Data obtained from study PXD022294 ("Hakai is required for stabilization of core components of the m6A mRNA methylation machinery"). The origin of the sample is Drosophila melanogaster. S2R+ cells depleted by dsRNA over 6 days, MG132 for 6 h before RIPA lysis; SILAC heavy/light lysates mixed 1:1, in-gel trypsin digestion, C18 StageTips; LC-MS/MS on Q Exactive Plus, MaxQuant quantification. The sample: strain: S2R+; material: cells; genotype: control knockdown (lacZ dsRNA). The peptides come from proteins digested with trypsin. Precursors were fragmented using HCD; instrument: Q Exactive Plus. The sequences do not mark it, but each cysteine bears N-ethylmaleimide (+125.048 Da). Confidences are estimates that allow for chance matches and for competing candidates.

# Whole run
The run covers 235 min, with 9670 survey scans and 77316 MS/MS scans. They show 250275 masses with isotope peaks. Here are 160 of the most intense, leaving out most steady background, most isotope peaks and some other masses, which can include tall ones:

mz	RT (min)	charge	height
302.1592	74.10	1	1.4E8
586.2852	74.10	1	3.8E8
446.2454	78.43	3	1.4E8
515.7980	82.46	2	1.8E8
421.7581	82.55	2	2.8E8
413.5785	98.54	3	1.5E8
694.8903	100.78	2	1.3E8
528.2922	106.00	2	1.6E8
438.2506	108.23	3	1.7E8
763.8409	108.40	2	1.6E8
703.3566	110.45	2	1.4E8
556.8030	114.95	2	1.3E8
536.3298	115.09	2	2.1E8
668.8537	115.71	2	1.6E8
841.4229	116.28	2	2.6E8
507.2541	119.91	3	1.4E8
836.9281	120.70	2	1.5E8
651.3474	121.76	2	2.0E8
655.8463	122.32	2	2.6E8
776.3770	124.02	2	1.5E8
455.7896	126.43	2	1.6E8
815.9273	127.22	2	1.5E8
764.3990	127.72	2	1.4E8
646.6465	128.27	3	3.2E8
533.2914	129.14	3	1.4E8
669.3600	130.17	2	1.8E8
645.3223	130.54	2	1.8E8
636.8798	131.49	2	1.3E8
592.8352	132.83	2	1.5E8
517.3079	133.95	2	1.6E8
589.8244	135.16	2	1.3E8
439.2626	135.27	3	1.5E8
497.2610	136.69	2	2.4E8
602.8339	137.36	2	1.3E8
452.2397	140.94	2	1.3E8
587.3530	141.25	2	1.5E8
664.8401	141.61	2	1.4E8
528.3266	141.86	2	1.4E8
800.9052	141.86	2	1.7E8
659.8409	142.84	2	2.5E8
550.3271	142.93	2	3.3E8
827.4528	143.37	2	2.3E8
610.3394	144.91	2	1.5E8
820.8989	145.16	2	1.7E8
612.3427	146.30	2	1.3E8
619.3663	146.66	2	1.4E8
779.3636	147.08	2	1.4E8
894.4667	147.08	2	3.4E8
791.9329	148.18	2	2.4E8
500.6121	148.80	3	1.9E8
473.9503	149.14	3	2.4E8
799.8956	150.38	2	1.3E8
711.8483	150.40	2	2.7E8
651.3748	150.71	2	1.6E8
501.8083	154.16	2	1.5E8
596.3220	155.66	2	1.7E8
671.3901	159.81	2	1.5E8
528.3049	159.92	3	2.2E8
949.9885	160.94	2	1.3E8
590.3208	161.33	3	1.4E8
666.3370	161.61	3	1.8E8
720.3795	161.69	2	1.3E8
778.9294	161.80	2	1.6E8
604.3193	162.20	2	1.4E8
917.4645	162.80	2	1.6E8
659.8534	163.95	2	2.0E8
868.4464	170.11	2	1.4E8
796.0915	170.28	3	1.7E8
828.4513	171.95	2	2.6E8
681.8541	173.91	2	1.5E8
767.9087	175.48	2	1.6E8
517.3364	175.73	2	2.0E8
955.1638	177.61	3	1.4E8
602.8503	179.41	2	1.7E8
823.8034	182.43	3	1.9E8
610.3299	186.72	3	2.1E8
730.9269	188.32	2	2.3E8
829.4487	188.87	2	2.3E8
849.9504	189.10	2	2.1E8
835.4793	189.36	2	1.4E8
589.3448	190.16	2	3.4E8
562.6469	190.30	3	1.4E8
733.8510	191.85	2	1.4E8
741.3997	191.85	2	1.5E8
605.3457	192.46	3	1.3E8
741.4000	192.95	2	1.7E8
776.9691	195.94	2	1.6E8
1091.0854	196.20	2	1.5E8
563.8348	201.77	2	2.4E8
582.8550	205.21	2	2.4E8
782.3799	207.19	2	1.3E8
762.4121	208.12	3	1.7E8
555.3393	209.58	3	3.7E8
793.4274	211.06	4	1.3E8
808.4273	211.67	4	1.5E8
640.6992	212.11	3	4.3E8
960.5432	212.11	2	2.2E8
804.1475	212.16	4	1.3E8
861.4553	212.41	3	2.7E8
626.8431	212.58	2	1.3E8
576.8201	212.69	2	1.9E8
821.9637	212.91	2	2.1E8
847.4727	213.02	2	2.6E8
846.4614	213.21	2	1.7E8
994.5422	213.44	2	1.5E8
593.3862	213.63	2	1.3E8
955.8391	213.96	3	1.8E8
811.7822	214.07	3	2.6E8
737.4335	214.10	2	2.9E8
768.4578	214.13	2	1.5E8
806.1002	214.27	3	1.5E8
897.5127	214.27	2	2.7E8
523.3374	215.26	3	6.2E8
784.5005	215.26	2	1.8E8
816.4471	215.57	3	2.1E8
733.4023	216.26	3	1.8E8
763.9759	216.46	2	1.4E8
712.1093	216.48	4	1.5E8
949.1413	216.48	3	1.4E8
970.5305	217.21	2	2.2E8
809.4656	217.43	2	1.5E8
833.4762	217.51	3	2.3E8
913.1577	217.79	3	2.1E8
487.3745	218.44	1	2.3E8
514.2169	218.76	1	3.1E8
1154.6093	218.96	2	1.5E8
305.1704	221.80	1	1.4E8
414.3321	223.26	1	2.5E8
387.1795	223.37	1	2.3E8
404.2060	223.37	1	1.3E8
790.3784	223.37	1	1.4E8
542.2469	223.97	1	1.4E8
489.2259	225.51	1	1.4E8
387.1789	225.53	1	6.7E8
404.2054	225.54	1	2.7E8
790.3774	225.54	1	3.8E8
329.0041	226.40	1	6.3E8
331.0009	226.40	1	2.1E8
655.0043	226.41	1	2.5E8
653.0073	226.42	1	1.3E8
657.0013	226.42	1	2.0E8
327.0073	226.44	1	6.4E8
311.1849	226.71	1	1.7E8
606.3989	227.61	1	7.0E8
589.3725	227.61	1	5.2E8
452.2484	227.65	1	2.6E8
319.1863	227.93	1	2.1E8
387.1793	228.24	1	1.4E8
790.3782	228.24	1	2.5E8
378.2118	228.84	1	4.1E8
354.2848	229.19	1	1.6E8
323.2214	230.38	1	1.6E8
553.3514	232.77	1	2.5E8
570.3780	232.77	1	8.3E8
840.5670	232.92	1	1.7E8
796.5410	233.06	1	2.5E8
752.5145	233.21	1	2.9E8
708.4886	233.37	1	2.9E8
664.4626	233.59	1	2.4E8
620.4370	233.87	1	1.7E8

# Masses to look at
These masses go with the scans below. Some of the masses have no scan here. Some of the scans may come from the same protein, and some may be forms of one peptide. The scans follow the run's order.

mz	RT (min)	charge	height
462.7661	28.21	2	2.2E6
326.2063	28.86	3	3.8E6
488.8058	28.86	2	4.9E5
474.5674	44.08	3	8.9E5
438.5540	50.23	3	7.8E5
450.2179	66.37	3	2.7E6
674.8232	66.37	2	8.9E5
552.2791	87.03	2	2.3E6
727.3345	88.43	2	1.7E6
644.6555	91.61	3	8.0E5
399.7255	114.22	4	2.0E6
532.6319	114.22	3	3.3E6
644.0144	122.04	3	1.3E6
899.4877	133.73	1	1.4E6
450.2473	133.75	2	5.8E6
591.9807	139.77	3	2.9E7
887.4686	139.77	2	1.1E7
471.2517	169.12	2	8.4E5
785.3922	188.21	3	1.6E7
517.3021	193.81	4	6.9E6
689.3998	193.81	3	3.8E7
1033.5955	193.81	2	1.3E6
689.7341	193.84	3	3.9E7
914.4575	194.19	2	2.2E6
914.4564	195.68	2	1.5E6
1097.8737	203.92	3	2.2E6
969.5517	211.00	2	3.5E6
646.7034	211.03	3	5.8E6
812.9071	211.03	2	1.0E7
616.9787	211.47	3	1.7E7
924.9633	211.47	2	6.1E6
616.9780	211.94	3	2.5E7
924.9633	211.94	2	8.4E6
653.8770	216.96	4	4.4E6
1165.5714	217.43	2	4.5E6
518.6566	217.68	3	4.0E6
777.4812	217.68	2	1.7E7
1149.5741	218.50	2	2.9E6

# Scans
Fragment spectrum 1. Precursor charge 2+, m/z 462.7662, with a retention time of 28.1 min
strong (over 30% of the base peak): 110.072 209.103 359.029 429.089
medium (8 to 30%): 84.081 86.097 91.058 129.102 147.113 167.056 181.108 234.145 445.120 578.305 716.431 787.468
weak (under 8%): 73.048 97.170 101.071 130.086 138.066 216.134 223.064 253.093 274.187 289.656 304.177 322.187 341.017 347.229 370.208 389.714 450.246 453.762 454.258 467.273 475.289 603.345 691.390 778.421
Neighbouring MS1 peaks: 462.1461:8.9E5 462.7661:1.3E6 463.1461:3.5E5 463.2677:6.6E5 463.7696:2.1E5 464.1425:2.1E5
Rank 1: HALQQLSK (very high)
Peaks accounted for:
147.113,y1
234.145,y2
347.229,y3
475.289,y4
603.345,y5
716.431,y6
787.468,y7
209.103,b2
322.187,b3
450.246,b4
578.305,b5
289.656,b5++
691.390,b6
778.421,b7
389.714,b7++
129.102,y1-H2O
130.086,y1-NH3
216.134,y2-H2O
304.177,b3-H2O
181.108,a2
453.762,prec-H2O++
454.258,prec-NH3++
370.208,int. LQQ
84.081,imm(K-NH3)
86.097,imm(L/I)
101.071,imm(Q)
110.072,imm(H)

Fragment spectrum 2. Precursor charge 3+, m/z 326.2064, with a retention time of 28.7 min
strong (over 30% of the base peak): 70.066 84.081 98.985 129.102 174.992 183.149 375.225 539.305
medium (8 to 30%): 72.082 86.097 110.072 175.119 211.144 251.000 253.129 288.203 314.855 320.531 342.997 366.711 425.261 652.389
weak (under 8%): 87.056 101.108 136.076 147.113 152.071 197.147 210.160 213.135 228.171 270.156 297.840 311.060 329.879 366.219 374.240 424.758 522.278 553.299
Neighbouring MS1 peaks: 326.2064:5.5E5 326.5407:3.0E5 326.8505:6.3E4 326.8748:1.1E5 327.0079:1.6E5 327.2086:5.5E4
Rank 1: KVPINHIR (very high)
Peaks accounted for:
175.119,y1
288.203,y2
425.261,y3
213.135,y3++
539.305,y4
270.156,y4++
652.389,y5
375.225,y6++
424.758,y7++
228.171,b2
522.278,y4-NH3
366.711,y6-NH3++
210.160,b2-H2O
211.144,b2-NH3
101.108,a1
320.531,prec-NH3+++
70.066,imm(P)
72.082,imm(V)
84.081,imm(K-NH3)
86.097,imm(L/I)
87.056,imm(N)
110.072,imm(H)

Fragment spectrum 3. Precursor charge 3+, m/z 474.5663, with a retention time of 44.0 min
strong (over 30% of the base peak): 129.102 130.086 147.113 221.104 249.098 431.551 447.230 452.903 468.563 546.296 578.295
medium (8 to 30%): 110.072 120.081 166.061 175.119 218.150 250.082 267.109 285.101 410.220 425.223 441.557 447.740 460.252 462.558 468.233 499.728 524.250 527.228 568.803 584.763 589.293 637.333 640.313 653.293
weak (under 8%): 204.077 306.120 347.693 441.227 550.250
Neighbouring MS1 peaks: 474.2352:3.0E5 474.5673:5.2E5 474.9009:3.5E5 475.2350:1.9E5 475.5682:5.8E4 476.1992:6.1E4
Rank 1: EHGIRFM[+15.9949]ETSAK (high)
Peaks accounted for:
147.113,y1
218.150,y2
578.295,y10++
431.551,y11+++
267.109,b2
129.102,y1-H2O
130.086,y1-NH3
546.296,y10-CH4SO++
249.098,b2-H2O
306.120,b3-H2O
499.728,b8-H2O++
550.250,b9-H2O++
468.563,prec-H2O+++
110.072,imm(H)
120.081,imm(F)
Probably mixed in: M[+15.9949]HLELKETM[+15.9949]TR, 3+, precursor 474.24. Ions: y1 175.119, b2 285.101, y4 524.250, b4 527.228, b5 640.313, y5 653.293

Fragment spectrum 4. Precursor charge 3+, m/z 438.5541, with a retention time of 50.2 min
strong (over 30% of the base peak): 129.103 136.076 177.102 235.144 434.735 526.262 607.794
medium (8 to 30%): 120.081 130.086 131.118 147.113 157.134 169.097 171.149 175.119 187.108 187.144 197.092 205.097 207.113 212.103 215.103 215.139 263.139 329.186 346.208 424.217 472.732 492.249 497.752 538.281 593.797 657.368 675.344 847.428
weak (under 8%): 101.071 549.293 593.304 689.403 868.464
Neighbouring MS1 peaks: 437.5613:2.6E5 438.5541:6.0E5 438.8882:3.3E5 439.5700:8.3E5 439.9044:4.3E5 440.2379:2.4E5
Rank 1: VYGFGSNKDQAK (very high)
Peaks accounted for:
147.113,y1
346.208,y3
847.428,y8
424.217,y8++
497.752,y9++
526.262,y10++
607.794,y11++
263.139,b2
129.103,y1-H2O
130.086,y1-NH3
329.186,y3-NH3
235.144,a2
177.102,int. GF-CO
205.097,int. GF
101.071,imm(Q)
120.081,imm(F)
136.076,imm(Y)

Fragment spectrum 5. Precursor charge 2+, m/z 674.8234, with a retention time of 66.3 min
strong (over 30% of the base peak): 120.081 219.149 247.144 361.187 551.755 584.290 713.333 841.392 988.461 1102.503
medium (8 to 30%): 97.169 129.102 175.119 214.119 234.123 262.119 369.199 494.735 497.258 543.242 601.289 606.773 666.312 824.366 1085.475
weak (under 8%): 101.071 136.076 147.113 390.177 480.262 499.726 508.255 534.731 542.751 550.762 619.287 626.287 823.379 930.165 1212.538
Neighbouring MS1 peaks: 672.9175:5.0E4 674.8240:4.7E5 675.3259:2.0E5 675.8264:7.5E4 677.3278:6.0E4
Rank 1: FVNFQESQGHR (very high)
Peaks accounted for:
175.119,y1
369.199,y3
497.258,y4
584.290,y5
713.333,y6
841.392,y7
988.461,y8
494.735,y8++
1102.503,y9
551.755,y9++
601.289,y10++
247.144,b2
361.187,b3
508.255,b4
823.379,y7-H2O
824.366,y7-NH3
1085.475,y9-NH3
542.751,y9-H2O++
543.242,y9-NH3++
619.287,b5-NH3
219.149,a2
480.262,a4
666.312,prec-NH3++
214.119,int. VN
234.123,int. NF-CO
262.119,int. NF
390.177,int. NFQ
101.071,imm(Q)
120.081,imm(F)

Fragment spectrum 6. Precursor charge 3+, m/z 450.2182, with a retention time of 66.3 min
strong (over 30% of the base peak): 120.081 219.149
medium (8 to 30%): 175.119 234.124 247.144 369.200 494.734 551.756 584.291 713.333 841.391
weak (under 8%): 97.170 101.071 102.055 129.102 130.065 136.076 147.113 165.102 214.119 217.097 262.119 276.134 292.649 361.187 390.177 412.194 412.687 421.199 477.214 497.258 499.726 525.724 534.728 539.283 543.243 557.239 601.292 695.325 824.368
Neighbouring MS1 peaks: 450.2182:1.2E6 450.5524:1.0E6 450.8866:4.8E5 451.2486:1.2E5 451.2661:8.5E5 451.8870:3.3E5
The same neutral mass as scan 5, in a different charge state and at about the same time. Recurring here: scan 5's y3, y4, y5, y6, y7, y8++, y9++ and y10++.
Rank 1: FVNFQESQGHR (very high)
Peaks accounted for:
175.119,y1
369.200,y3
497.258,y4
584.291,y5
292.649,y5++
713.333,y6
841.391,y7
421.199,y7++
494.734,y8++
551.756,y9++
601.292,y10++
247.144,b2
361.187,b3
695.325,y6-H2O
824.368,y7-NH3
412.194,y7-H2O++
412.687,y7-NH3++
543.243,y9-NH3++
219.149,a2
214.119,int. VN
234.124,int. NF-CO
262.119,int. NF
276.134,int. FQ
390.177,int. NFQ
101.071,imm(Q)
102.055,imm(E)
120.081,imm(F)

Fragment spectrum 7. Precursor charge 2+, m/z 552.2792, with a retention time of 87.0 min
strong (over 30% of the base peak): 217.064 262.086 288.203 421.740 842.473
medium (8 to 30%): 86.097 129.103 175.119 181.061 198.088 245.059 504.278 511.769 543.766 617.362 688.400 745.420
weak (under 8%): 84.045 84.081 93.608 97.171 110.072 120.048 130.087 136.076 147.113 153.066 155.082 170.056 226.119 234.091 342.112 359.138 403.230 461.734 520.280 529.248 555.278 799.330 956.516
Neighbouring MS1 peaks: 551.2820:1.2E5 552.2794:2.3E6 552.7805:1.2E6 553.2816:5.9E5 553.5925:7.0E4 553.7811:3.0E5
Rank 1: M[+15.9949]NPGALTDLR (very high)
Peaks accounted for:
175.119,y1
288.203,y2
403.230,y3
504.278,y4
617.362,y5
688.400,y6
745.420,y7
842.473,y8
421.740,y8++
956.516,y9
262.086,b2
359.138,b3
198.088,b2-CH4SO
245.059,b2-NH3
342.112,b3-NH3
799.330,b8-NH3
120.048,a1
234.091,a2
520.280,prec-CH4SO++
543.766,prec-NH3++
155.082,int. PG
226.119,int. PGA
555.278,int. PGALTD
86.097,imm(L/I)

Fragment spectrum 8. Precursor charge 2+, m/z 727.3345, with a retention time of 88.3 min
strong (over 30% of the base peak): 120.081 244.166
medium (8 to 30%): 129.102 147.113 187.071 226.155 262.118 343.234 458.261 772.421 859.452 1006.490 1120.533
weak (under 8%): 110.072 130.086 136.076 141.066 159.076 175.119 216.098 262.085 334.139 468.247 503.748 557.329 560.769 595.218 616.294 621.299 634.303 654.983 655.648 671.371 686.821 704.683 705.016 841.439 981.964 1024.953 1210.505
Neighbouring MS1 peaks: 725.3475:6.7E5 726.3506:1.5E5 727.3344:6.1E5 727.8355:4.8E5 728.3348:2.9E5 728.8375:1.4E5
Rank 1: GEFNM[+15.9949]STNVDVPK (very high)
Peaks accounted for:
147.113,y1
244.166,y2
343.234,y3
458.261,y4
557.329,y5
671.371,y6
772.421,y7
859.452,y8
1006.490,y9
503.748,y9++
1120.533,y10
560.769,y10++
634.303,y11++
187.071,b2
334.139,b3
595.218,b5
1210.505,b11
129.102,y1-H2O
130.086,y1-NH3
226.155,y2-H2O
841.439,y8-H2O
159.076,a2
216.098,int. TN
262.085,int. NM[+15.9949]
262.118,int. FN
120.081,imm(F)

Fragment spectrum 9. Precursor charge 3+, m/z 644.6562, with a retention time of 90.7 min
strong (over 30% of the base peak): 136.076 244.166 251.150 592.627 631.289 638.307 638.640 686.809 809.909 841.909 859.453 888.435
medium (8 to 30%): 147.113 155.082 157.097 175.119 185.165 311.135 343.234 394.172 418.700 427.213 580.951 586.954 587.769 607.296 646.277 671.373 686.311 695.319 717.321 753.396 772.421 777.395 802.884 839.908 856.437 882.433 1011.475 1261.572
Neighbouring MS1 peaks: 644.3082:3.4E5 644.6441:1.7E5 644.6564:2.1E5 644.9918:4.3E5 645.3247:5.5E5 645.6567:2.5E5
Compared with scan 8, the neutral mass is about 478.29 Da heavier. Shared peaks include scan 8's y1, y2, y3, y6, y7 and y8.
Rank 1: GVPPKGEFNM[+15.9949]STNVDVPK (high)
Peaks accounted for:
147.113,y1
244.166,y2
343.234,y3
671.373,y6
772.421,y7
859.453,y8
839.908,y15++
888.435,y16++
592.627,y16+++
157.097,b2
856.437,y16-CH4SO++

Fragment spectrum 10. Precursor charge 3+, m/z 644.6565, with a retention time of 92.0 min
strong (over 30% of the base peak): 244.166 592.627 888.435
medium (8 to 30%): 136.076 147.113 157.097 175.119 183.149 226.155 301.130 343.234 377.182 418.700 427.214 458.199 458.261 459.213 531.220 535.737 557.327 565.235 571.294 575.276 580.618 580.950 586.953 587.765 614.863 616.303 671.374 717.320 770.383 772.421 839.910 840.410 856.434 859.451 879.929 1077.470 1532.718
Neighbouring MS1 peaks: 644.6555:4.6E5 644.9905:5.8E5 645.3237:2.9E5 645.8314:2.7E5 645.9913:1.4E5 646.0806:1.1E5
Same precursor as scan 9. Shared peaks include that scan's y2, y3, y6, y7, y8, y15++, y16++ and y16+++.
Rank 1: GVPPKGEFNM[+15.9949]STNVDVPK (very high)
Peaks accounted for:
147.113,y1
244.166,y2
343.234,y3
458.261,y4
557.327,y5
671.374,y6
772.421,y7
859.451,y8
839.910,y15++
888.435,y16++
592.627,y16+++
157.097,b2
856.434,y16-CH4SO++
879.929,y16-NH3++
226.155,a3
840.410,y15++ M+1

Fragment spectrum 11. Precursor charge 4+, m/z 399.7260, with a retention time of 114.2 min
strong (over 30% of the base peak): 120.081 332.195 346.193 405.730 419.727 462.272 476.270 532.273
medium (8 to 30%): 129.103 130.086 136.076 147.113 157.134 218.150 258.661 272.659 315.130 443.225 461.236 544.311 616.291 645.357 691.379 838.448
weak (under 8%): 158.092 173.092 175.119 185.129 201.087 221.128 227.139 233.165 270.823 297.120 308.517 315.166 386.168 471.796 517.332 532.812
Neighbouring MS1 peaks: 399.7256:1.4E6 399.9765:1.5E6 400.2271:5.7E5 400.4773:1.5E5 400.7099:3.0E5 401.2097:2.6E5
Rank 1: HRLHFFILAENAK (very high)
Peaks accounted for:
147.113,y1
218.150,y2
332.195,y3
461.236,y4
532.273,y5
645.357,y6
544.311,b4
272.659,b4++
691.379,b5
346.193,b5++
838.448,b6
419.727,b6++
476.270,b7++
532.812,b8++
129.103,y1-H2O
130.086,y1-NH3
315.166,y3-NH3
443.225,y4-H2O
157.134,int. LA-CO
173.092,int. AE-CO
185.129,int. LA
201.087,int. AE
297.120,int. AEN-H2O
315.130,int. AEN
386.168,int. AENA
120.081,imm(F)

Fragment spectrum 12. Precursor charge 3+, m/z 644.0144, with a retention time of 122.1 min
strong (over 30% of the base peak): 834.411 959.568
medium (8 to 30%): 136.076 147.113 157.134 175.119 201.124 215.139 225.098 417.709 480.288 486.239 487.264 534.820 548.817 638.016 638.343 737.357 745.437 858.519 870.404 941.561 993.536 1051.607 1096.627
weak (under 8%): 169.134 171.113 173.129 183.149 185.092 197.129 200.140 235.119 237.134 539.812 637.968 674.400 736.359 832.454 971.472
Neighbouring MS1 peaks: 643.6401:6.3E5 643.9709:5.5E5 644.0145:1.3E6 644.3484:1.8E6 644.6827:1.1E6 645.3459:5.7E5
Rank 1: RYLLQALTHPSYPTNR (very high)
Peaks accounted for:
175.119,y1
487.264,y4
737.357,y6
834.411,y7
417.709,y7++
971.472,y8
486.239,y8++
674.400,b5
745.437,b6
858.519,b7
959.568,b8
480.288,b8++
1096.627,b9
548.817,b9++
941.561,b8-H2O
539.812,b9-H2O++
638.016,prec-H2O+++
638.343,prec-NH3+++
185.092,int. PS
197.129,int. LT-H2O
215.139,int. LT
235.119,int. HP
136.076,imm(Y)

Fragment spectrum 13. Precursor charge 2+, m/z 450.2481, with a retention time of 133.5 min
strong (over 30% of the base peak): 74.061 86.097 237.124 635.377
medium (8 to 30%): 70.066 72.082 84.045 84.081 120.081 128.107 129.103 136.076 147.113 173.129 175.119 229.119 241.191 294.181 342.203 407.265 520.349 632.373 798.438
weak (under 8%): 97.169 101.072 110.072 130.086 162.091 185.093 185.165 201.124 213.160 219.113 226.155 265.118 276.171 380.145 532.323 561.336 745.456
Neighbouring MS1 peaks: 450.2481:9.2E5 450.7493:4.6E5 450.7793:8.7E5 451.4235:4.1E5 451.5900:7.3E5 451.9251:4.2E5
Rank 1: TYDLLFK (very high)
Peaks accounted for:
147.113,y1
294.181,y2
407.265,y3
520.349,y4
635.377,y5
798.438,y6
265.118,b2
380.145,b3
129.103,y1-H2O
130.086,y1-NH3
276.171,y2-H2O
74.061,a1
237.124,a2
201.124,int. DL-CO
229.119,int. DL
342.203,int. DLL
84.081,imm(K-NH3)
86.097,imm(L/I)
120.081,imm(F)
136.076,imm(Y)

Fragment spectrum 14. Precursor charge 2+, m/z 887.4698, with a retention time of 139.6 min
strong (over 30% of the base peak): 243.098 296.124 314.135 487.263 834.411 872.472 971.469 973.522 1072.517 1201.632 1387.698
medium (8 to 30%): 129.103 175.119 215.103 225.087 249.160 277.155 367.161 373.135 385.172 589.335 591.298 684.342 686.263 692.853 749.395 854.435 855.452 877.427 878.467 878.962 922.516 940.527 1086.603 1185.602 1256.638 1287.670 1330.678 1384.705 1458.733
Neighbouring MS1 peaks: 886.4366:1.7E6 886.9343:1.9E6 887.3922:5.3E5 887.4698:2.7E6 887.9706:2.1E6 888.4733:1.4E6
Against scan 12, the neutral mass is about 156.10 Da lighter. The peaks in common include that scan's y1, y4, y7 and y8. Moved by the same mass: that scan's b6 to 589.335 (b5 here), b9 to 940.527 (b8 here).
Rank 1: YLLQALTHPSYPTNR (very high)
Peaks accounted for:
175.119,y1
487.263,y4
834.411,y7
971.469,y8
1072.517,y9
1185.602,y10
1256.638,y11
749.395,y13++
277.155,b2
589.335,b5
940.527,b8
1287.670,b11
922.516,b8-H2O
249.160,a2
878.467,prec-H2O++
878.962,prec-NH3++

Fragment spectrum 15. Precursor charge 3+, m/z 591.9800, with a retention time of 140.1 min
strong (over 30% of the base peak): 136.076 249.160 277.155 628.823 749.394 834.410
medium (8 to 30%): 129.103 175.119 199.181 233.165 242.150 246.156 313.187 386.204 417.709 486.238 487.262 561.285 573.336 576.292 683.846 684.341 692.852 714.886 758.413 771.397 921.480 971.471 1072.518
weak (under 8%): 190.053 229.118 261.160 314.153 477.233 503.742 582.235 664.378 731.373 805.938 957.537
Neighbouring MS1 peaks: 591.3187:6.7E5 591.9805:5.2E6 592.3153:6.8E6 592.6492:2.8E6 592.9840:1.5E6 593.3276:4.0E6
The same neutral mass as scan 14, in a different charge state and at about the same time. Recurring here: scan 14's b2, y1, y4, y7, y8, y9 and y13++.
Rank 1: YLLQALTHPSYPTNR (very high)
Peaks accounted for:
175.119,y1
487.262,y4
834.410,y7
417.709,y7++
971.471,y8
486.238,y8++
1072.518,y9
628.823,y11++
692.852,y12++
749.394,y13++
805.938,y14++
277.155,b2
477.233,y8-H2O++
683.846,y12-H2O++
249.160,a2
242.150,int. LQ
313.187,int. LQA
136.076,imm(Y)

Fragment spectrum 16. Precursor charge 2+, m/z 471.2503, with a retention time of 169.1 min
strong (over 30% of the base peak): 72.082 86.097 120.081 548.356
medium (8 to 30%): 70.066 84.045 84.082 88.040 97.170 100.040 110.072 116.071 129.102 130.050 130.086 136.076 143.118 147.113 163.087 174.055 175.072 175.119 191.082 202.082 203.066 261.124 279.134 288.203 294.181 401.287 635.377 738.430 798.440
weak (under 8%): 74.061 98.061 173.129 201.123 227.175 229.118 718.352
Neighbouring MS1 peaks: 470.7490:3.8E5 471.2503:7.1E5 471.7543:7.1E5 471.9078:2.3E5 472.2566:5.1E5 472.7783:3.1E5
Compared with scan 13, the neutral mass is about 42.00 Da heavier. Recurring here: that scan's y1, y2, y5 and y6.
Rank 1: [+42.0106]-TYDLLFK (moderate)
Peaks accounted for:
147.113,y1
294.181,y2
635.377,y5
798.440,y6
129.102,y1-H2O
130.086,y1-NH3
116.071,a1
279.134,a2
74.061,imm(T)
84.082,imm(K-NH3)
86.097,imm(L/I)
88.040,imm(D)
120.081,imm(F)
136.076,imm(Y)

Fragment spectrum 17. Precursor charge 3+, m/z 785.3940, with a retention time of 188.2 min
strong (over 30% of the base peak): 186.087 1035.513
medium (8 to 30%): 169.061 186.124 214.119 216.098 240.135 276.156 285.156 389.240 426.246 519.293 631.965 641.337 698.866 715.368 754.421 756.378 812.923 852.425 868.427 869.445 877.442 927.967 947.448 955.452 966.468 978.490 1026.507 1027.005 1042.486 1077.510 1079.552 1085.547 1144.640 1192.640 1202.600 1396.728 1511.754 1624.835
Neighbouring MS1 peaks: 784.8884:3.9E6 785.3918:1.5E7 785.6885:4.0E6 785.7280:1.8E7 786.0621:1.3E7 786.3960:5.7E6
Rank 1: ANVNTTEIDGFLINHYYLEK (very high)
Peaks accounted for:
276.156,y2
389.240,y3
715.368,y5
852.425,y6
966.468,y7
1079.552,y8
1192.640,y9
1396.728,y11
698.866,y11++
1511.754,y12
756.378,y12++
1624.835,y13
812.923,y13++
877.442,y14++
927.967,y15++
978.490,y16++
1035.513,y17++
186.087,b2
285.156,b3
1026.507,y17-H2O++
1027.005,y17-NH3++
169.061,b2-NH3
186.124,int. NV-CO
214.119,int. NV
216.098,int. NT

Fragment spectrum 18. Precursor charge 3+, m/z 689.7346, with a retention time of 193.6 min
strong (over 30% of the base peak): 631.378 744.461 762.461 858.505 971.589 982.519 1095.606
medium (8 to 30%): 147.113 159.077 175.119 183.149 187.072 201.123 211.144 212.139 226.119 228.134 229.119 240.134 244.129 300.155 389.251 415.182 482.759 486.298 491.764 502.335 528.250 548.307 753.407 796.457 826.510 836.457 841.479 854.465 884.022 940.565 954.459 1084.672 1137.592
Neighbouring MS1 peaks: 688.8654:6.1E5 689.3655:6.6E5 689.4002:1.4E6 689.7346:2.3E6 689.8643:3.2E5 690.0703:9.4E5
Rank 1: ADIDKPLTQLLNLELGGKK at M+1 (very high)
Peaks accounted for:
147.113,y1
389.251,y4
502.335,y5
631.378,y6
744.461,y7
858.505,y8
971.589,y9
486.298,y9++
1084.672,y10
762.461,y14++
826.510,y15++
884.022,y16++
940.565,y17++
187.072,b2
300.155,b3
415.182,b4
854.465,b8
982.519,b9
491.764,b9++
1095.606,b10
548.307,b10++
841.479,y8-NH3
836.457,b8-H2O
482.759,b9-H2O++
159.077,a2
183.149,int. PL-CO
201.123,int. DI-CO
211.144,int. PL
228.134,int. LN
229.119,int. DI
244.129,int. DK

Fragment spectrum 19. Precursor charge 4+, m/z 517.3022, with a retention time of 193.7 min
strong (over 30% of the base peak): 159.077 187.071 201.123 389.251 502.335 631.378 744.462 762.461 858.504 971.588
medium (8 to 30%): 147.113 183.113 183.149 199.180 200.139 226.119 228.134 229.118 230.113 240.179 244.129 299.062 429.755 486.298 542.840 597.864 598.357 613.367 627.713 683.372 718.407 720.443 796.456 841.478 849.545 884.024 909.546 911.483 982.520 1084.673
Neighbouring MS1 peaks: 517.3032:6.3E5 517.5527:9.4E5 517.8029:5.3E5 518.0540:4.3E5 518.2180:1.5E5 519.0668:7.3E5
Rank 1: ADIDKPLTQLLNLELGGKK (very high)
Peaks accounted for:
147.113,y1
389.251,y4
502.335,y5
631.378,y6
744.462,y7
858.504,y8
429.755,y8++
971.588,y9
486.298,y9++
1084.673,y10
542.840,y10++
762.461,y14++
884.024,y16++
187.071,b2
982.520,b9
718.407,b13++
613.367,y6-H2O
841.478,y8-NH3
597.864,y11-H2O++
598.357,y11-NH3++
159.077,a2
200.139,int. LN-CO
201.123,int. DI-CO
228.134,int. LN
229.118,int. DI
230.113,int. TQ
244.129,int. DK

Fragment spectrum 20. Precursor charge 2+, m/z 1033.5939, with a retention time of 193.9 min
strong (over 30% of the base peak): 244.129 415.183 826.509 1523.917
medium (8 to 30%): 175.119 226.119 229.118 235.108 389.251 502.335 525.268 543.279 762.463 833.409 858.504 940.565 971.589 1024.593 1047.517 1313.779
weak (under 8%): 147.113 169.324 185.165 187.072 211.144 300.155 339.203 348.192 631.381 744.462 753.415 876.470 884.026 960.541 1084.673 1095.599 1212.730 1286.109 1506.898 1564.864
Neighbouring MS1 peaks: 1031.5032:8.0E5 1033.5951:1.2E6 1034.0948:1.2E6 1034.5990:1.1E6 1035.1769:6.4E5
Same neutral mass as scan 19, at another charge and at about the same time. Shared peaks include that scan's y5, y6, y7, y8, y9, y10, y14++ and y16++.
Rank 1: ADIDKPLTQLLNLELGGKK (very high)
Peaks accounted for:
147.113,y1
389.251,y4
502.335,y5
631.381,y6
744.462,y7
858.504,y8
971.589,y9
1084.673,y10
1212.730,y11
1313.779,y12
1523.917,y14
762.463,y14++
826.509,y15++
884.026,y16++
940.565,y17++
187.072,b2
300.155,b3
415.183,b4
543.279,b5
753.415,b7
1095.599,b10
1564.864,b14
960.541,b18++
1506.898,y14-NH3
525.268,b5-H2O
1024.593,prec-H2O++
211.144,int. PL
229.118,int. DI
244.129,int. DK

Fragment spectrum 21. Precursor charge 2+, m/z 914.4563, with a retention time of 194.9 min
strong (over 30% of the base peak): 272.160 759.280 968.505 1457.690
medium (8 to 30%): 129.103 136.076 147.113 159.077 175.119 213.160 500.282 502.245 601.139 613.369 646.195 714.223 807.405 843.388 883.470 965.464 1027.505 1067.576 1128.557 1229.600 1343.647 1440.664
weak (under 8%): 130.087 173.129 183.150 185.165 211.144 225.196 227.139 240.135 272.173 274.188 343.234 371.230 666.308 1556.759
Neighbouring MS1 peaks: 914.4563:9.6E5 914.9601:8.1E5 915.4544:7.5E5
Rank 1: SALVNNTTLACICVR (very high)
Peaks accounted for:
175.119,y1
274.188,y2
502.245,y3
843.388,y5
1027.505,y7
1128.557,y8
1229.600,y9
1343.647,y10
1457.690,y11
1556.759,y12
159.077,b2
272.160,b3
371.230,b4
1440.664,y11-NH3
968.505,b10-NH3
343.234,a4
185.165,int. LV-CO
213.160,int. LV

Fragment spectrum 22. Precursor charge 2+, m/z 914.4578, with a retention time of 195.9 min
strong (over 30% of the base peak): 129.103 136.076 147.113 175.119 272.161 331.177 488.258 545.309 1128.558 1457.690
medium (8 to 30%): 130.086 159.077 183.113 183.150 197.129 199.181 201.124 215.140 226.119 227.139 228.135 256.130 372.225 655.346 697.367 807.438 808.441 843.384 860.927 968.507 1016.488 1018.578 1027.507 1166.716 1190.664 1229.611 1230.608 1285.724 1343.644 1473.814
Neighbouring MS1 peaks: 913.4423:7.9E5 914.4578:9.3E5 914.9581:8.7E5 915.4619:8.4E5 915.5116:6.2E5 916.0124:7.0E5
The same precursor as scan 21. Shared peaks include that scan's b3, y1, y5, y7, y8, y9, y10 and y11.
Rank 1: SALVNNTTLACICVR (very high)
Peaks accounted for:
175.119,y1
843.384,y5
1027.507,y7
1128.558,y8
1229.611,y9
1343.644,y10
1457.690,y11
159.077,b2
272.161,b3
968.507,b10-NH3
1230.608,y9 M+1

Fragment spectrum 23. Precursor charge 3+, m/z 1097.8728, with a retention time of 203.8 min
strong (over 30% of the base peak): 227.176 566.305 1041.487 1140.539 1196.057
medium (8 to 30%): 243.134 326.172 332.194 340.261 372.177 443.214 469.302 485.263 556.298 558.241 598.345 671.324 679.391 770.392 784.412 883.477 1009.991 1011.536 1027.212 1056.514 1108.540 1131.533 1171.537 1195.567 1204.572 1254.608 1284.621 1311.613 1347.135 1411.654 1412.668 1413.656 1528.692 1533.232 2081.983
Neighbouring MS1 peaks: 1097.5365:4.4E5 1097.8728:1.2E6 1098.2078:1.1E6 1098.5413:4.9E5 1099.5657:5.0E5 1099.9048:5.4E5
Rank 1: ILLEEADVQPTPLDLDDELDM[+15.9949]TELPHANK at M+1 (very high)
Peaks accounted for:
332.194,y3
566.305,y5
679.391,y6
1056.514,y9
1171.537,y10
1284.621,y11
1413.656,y12
1528.692,y13
2081.983,y18
1041.487,y18++
1140.539,y20++
1204.572,y21++
1311.613,y23++
1347.135,y24++
1411.654,y25++
227.176,b2
340.261,b3
469.302,b4
598.345,b5
784.412,b7
883.477,b8
1011.536,b9
1108.540,y20-CH4SO++
1131.533,y20-H2O++
1195.567,y21-H2O++
1196.057,y21-NH3++
243.134,int. LE
326.172,int. PLD
372.177,int. LEE
443.214,int. LEEA
485.263,int. LLEE

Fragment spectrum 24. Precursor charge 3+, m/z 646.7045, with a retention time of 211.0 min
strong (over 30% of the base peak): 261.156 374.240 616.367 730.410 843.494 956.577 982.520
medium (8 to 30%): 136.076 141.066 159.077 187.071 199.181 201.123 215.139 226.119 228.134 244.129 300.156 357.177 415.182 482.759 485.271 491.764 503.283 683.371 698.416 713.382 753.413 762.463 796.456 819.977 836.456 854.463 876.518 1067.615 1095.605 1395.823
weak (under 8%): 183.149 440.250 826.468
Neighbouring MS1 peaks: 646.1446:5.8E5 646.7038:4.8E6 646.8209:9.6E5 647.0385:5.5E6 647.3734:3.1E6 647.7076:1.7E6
Relative to scan 20, this peptide measures about 128.08 Da lighter. Shared peaks include that scan's b2, b3, b4, b7 and b10. Shifted by that mass: that scan's y7 to 616.367 (y6 here), y8 to 730.410 (y7 here), y9 to 843.494 (y8 here), y10 to 956.577 (y9 here), y14 to 1395.823 (y13 here).
Rank 1: ADIDKPLTQLLNLELGGK (very high)
Peaks accounted for:
261.156,y3
374.240,y4
503.283,y5
616.367,y6
730.410,y7
843.494,y8
956.577,y9
1395.823,y13
698.416,y13++
762.463,y14++
819.977,y15++
876.518,y16++
187.071,b2
300.156,b3
415.182,b4
753.413,b7
854.463,b8
982.520,b9
491.764,b9++
1095.605,b10
244.129,y3-NH3
485.271,y5-H2O
713.382,y7-NH3
826.468,y8-NH3
1067.615,y10-NH3
836.456,b8-H2O
482.759,b9-H2O++
159.077,a2
215.139,int. LT
228.134,int. LN
357.177,int. NLE
440.250,int. PLTQ

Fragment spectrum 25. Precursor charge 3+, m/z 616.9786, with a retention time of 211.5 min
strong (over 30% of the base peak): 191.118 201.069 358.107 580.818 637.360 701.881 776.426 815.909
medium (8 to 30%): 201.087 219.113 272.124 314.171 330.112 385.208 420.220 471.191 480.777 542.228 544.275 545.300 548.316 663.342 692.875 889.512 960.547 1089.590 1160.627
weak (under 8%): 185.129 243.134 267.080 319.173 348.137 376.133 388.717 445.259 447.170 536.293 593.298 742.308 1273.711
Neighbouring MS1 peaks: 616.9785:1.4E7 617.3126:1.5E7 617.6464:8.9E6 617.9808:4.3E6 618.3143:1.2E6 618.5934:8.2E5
Rank 1: AFCELAEAILDKTSGR (very high)
Peaks accounted for:
319.173,y3
420.220,y4
548.316,y5
663.342,y6
776.426,y7
388.717,y7++
889.512,y8
445.259,y8++
960.547,y9
480.777,y9++
1089.590,y10
545.300,y10++
1160.627,y11
580.818,y11++
1273.711,y12
637.360,y12++
701.881,y13++
815.909,y14++
544.275,y14+++
593.298,y15+++
219.113,b2
447.170,b3
536.293,y10-H2O++
692.875,y13-H2O++
191.118,a2
185.129,int. LA
201.087,int. AE
243.134,int. EL
272.124,int. AEA
314.171,int. ELA
330.112,int. CE-CO
348.137,int. FC-CO
358.107,int. CE
376.133,int. FC
385.208,int. LAEA
471.191,int. CEL
542.228,int. CELA

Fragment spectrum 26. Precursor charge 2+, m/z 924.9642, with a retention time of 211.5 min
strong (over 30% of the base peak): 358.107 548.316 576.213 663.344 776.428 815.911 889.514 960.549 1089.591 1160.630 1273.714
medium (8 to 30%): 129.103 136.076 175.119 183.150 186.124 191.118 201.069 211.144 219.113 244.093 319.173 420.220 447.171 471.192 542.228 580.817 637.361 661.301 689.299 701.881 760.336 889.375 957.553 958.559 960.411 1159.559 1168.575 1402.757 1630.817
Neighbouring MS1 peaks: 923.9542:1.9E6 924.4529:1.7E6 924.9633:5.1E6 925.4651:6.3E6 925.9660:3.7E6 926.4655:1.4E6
The same neutral mass as scan 25, in a different charge state and at about the same time. Recurring here: that scan's y9, y10, y11, y11++, y12, y12++, y13++ and y14++.
Rank 1: AFCELAEAILDKTSGR (very high)
Peaks accounted for:
175.119,y1
319.173,y3
420.220,y4
548.316,y5
663.344,y6
776.428,y7
889.514,y8
960.549,y9
1089.591,y10
1160.630,y11
580.817,y11++
1273.714,y12
637.361,y12++
1402.757,y13
701.881,y13++
1630.817,y14
815.911,y14++
219.113,b2
447.171,b3
576.213,b4
689.299,b5
760.336,b6
889.375,b7
960.411,b8
1168.575,b10-H2O
191.118,a2
661.301,a5
358.107,int. CE
471.192,int. CEL
542.228,int. CELA

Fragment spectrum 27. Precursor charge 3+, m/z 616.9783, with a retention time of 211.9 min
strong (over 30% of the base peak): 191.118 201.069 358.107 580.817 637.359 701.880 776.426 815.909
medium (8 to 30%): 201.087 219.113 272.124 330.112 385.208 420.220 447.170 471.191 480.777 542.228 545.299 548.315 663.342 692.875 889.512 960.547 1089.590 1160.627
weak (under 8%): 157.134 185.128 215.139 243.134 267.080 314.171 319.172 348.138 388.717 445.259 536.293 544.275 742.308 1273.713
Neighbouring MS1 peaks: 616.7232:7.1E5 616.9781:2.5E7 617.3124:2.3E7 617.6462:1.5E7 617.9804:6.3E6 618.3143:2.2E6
The same neutral mass as scan 26, in a different charge state and at about the same time. Recurring here: that scan's y9, y10, y11, y11++, y12, y12++, y13++ and y14++.
Rank 1: AFCELAEAILDKTSGR (very high)
Peaks accounted for:
319.172,y3
420.220,y4
548.315,y5
663.342,y6
776.426,y7
388.717,y7++
889.512,y8
445.259,y8++
960.547,y9
480.777,y9++
1089.590,y10
545.299,y10++
1160.627,y11
580.817,y11++
1273.713,y12
637.359,y12++
701.880,y13++
815.909,y14++
544.275,y14+++
219.113,b2
447.170,b3
536.293,y10-H2O++
692.875,y13-H2O++
191.118,a2
157.134,int. LA-CO
185.128,int. LA
201.087,int. AE
215.139,int. EL-CO
243.134,int. EL
272.124,int. AEA
314.171,int. ELA
330.112,int. CE-CO
358.107,int. CE
385.208,int. LAEA
471.191,int. CEL
542.228,int. CELA

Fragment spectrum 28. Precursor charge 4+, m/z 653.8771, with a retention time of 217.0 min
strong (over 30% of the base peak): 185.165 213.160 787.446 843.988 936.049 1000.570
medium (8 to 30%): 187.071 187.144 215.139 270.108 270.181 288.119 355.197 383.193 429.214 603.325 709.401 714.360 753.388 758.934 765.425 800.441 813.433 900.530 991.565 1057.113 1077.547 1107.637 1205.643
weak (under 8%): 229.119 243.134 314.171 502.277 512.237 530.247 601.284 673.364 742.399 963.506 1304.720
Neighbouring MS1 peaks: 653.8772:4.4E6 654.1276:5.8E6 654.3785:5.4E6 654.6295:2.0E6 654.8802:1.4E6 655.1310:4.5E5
Rank 1: VIADTLEALLGVIVKNYGLQHAFK (very high)
Peaks accounted for:
502.277,y4
800.441,y7
963.506,y8
1077.547,y9
1205.643,y10
603.325,y10++
1304.720,y11
709.401,y12++
758.934,y13++
787.446,y14++
843.988,y15++
900.530,y16++
936.049,y17++
1000.570,y18++
1057.113,y19++
1107.637,y20++
213.160,b2
742.399,b7
813.433,b8
991.565,y18-H2O++
185.165,a2
187.071,int. AD
187.144,int. TL-CO
215.139,int. TL
243.134,int. LE
270.108,int. ADT-H2O
270.181,int. LGV
288.119,int. ADT
314.171,int. LEA

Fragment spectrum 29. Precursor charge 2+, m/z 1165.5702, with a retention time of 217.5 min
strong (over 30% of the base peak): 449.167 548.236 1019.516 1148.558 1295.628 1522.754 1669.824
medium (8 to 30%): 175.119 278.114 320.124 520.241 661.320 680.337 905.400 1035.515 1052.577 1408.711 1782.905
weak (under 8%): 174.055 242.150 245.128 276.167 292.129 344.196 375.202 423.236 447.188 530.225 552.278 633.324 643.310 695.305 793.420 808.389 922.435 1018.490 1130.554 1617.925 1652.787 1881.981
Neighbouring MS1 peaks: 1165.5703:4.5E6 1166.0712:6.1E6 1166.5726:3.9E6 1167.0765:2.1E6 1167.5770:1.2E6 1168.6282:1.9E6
Rank 1: TW[+31.9898]EVIFNLFEPELQEFTR (high)
Peaks accounted for:
175.119,y1
276.167,y2
423.236,y3
552.278,y4
680.337,y5
793.420,y6
1019.516,y8
1148.558,y9
1295.628,y10
1408.711,y11
1522.754,y12
1669.824,y13
1782.905,y14
1881.981,y15
320.124,b2
449.167,b3
548.236,b4
661.320,b5
808.389,b6
922.435,b7
1035.515,b8
1130.554,y9-H2O
1652.787,y13-NH3
530.225,b4-H2O
643.310,b5-H2O
905.400,b7-NH3
1018.490,b8-NH3
292.129,a2
520.241,a4
633.324,a5
242.150,int. LQ
375.202,int. IFN
447.188,int. W[+31.9898]EV

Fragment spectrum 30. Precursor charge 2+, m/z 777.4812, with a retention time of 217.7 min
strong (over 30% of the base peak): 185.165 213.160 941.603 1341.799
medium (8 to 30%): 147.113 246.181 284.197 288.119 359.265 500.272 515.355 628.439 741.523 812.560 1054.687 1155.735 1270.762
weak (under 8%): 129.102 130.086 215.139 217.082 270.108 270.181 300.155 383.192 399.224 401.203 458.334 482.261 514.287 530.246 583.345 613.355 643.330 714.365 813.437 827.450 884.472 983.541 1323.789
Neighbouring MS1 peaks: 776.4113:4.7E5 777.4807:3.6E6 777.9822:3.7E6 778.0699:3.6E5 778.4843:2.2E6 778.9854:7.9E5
Against scan 28, the neutral mass is about 1058.53 Da lighter. The peaks in common include scan 28's b2 and b8. Shifted by that mass: that scan's y10 to 147.113 (y1 here), y11 to 246.181 (y2 here).
Rank 1: VIADTLEALLGVIVK (very high)
Peaks accounted for:
147.113,y1
246.181,y2
359.265,y3
458.334,y4
515.355,y5
628.439,y6
741.523,y7
812.560,y8
941.603,y9
1054.687,y10
1155.735,y11
1270.762,y12
1341.799,y13
213.160,b2
284.197,b3
399.224,b4
500.272,b5
613.355,b6
813.437,b8
129.102,y1-H2O
130.086,y1-NH3
1323.789,y13-H2O
482.261,b5-H2O
185.165,a2
215.139,int. TL
217.082,int. DT
270.108,int. ADT-H2O
270.181,int. LGV
288.119,int. ADT
300.155,int. IAD
401.203,int. IADT

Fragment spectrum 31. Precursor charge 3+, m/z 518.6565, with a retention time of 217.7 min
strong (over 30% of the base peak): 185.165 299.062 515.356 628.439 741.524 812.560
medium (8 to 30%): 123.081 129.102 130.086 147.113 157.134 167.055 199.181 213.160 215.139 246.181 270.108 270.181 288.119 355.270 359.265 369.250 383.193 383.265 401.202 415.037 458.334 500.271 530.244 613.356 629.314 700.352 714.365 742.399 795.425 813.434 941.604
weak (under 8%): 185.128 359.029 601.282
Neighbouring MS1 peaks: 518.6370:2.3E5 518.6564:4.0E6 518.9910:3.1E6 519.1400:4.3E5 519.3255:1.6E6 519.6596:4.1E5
Same neutral mass as scan 30, at another charge and at about the same time. Recurring here: that scan's y2, y3, y4, y5, y6, y7, y8 and y9.
Rank 1: VIADTLEALLGVIVK (very high)
Peaks accounted for:
147.113,y1
246.181,y2
359.265,y3
458.334,y4
515.356,y5
628.439,y6
741.524,y7
812.560,y8
941.604,y9
213.160,b2
500.271,b5
613.356,b6
742.399,b7
813.434,b8
129.102,y1-H2O
130.086,y1-NH3
795.425,b8-H2O
185.165,a2
157.134,int. IA-CO
185.128,int. IA
215.139,int. TL
270.108,int. ADT-H2O
270.181,int. LGV
288.119,int. ADT
369.250,int. GVIV
383.265,int. LLGV
401.202,int. IADT

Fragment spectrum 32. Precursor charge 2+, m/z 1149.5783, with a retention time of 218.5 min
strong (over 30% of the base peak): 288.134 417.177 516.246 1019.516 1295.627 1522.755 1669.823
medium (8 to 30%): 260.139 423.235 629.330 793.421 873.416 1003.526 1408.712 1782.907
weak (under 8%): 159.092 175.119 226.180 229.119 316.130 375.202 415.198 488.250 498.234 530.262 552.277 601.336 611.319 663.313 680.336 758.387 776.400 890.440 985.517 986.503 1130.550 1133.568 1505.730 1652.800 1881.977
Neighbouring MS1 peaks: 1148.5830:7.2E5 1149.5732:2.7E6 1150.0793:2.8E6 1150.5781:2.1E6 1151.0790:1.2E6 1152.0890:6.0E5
Against scan 29, this peptide measures about 31.98 Da lighter. Shared peaks include that scan's y6, y8, y10, y11, y12, y13, y14 and y15. Moved by the same mass: that scan's b2 to 288.134, b3 to 417.177, b4 to 516.246, b5 to 629.330, b6 to 776.400.
Rank 1: TWEVIFNLFEPELQEFTR (very high)
Peaks accounted for:
175.119,y1
423.235,y3
552.277,y4
680.336,y5
793.421,y6
1019.516,y8
1295.627,y10
1408.712,y11
1522.755,y12
1669.823,y13
1782.907,y14
1881.977,y15
288.134,b2
417.177,b3
516.246,b4
629.330,b5
776.400,b6
890.440,b7
1003.526,b8
1505.730,b12
663.313,y5-NH3
1130.550,y9-H2O
1652.800,y13-NH3
498.234,b4-H2O
611.319,b5-H2O
758.387,b6-H2O
873.416,b7-NH3
985.517,b8-H2O
986.503,b8-NH3
1133.568,b9-NH3
260.139,a2
488.250,a4
601.336,a5
229.119,int. EV
316.130,int. WE
375.202,int. IFN
415.198,int. WEV
159.092,imm(W)

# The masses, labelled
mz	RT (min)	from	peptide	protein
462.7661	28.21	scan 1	HALQQLSK	Dcr-2
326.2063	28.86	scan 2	KVPINHIR	Dcr-2
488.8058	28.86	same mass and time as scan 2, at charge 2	KVPINHIR	Dcr-2
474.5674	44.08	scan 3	EHGIRFM[+15.9949]ETSAK	Rab10
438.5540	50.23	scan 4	VYGFGSNKDQAK	Dcr-2
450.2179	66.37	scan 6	FVNFQESQGHR	Dcr-2
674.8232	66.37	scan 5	FVNFQESQGHR	Dcr-2
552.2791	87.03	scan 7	M[+15.9949]NPGALTDLR	Dcr-2
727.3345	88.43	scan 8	GEFNM[+15.9949]STNVDVPK	Dcr-2
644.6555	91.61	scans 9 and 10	GVPPKGEFNM[+15.9949]STNVDVPK	Dcr-2
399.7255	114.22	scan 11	HRLHFFILAENAK	Dcr-2
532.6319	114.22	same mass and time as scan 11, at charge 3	HRLHFFILAENAK	Dcr-2
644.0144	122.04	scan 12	RYLLQALTHPSYPTNR	Dcr-2
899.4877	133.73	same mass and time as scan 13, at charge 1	TYDLLFK	Rab10
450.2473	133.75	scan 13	TYDLLFK	Rab10
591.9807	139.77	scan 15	YLLQALTHPSYPTNR	Dcr-2
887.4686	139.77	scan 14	YLLQALTHPSYPTNR	Dcr-2
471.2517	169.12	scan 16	[+42.0106]-TYDLLFK (uncertain)	Rab10, if the peptide is right
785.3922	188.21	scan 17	ANVNTTEIDGFLINHYYLEK	Dcr-2
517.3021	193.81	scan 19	ADIDKPLTQLLNLELGGKK	Dcr-2
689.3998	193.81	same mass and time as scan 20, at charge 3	ADIDKPLTQLLNLELGGKK	Dcr-2
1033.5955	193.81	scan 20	ADIDKPLTQLLNLELGGKK	Dcr-2
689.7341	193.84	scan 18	ADIDKPLTQLLNLELGGKK at M+1	Dcr-2
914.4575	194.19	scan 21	SALVNNTTLACICVR	Dcr-2
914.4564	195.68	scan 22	SALVNNTTLACICVR	Dcr-2
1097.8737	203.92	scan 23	ILLEEADVQPTPLDLDDELDM[+15.9949]TELPHANK at M+1	Dcr-2
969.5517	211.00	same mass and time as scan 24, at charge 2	ADIDKPLTQLLNLELGGK	Dcr-2
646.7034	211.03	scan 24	ADIDKPLTQLLNLELGGK	Dcr-2
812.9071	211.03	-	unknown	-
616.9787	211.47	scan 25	AFCELAEAILDKTSGR	Rab10
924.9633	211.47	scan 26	AFCELAEAILDKTSGR	Rab10
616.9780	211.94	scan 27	AFCELAEAILDKTSGR	Rab10
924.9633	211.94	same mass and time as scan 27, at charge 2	AFCELAEAILDKTSGR	Rab10
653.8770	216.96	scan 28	VIADTLEALLGVIVKNYGLQHAFK	Dcr-2
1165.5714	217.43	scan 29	TW[+31.9898]EVIFNLFEPELQEFTR	Dcr-2
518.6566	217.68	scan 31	VIADTLEALLGVIVK	Dcr-2
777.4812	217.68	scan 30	VIADTLEALLGVIVK	Dcr-2
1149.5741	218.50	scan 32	TWEVIFNLFEPELQEFTR	Dcr-2

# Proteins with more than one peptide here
- Scans 1, 2, 4, 5, 6, 7, 8, 9, 10, 11, 12, 14, 15, 17, 18, 19, 20, 21, 22, 23, 24, 28, 29, 30, 31 and 32: 18 peptides of Endoribonuclease Dcr-2 (Dcr-2, A1ZAW0). These scans cover residues 1365-1388, 1398-1416, 1419-1438, 1448-1463, 1494-1531, 1539-1549, 1556-1584, 1593-1610, 1633-1658, 1695-1706 and 1712-1719 of its 1722 residues.
- Scans 3, 13, 25, 26 and 27: 3 peptides of LD39986p (Rab10, O15971). These scans cover residues 5-11, 143-154 and 162-177 of its 204 residues. Scan 16 may belong here too.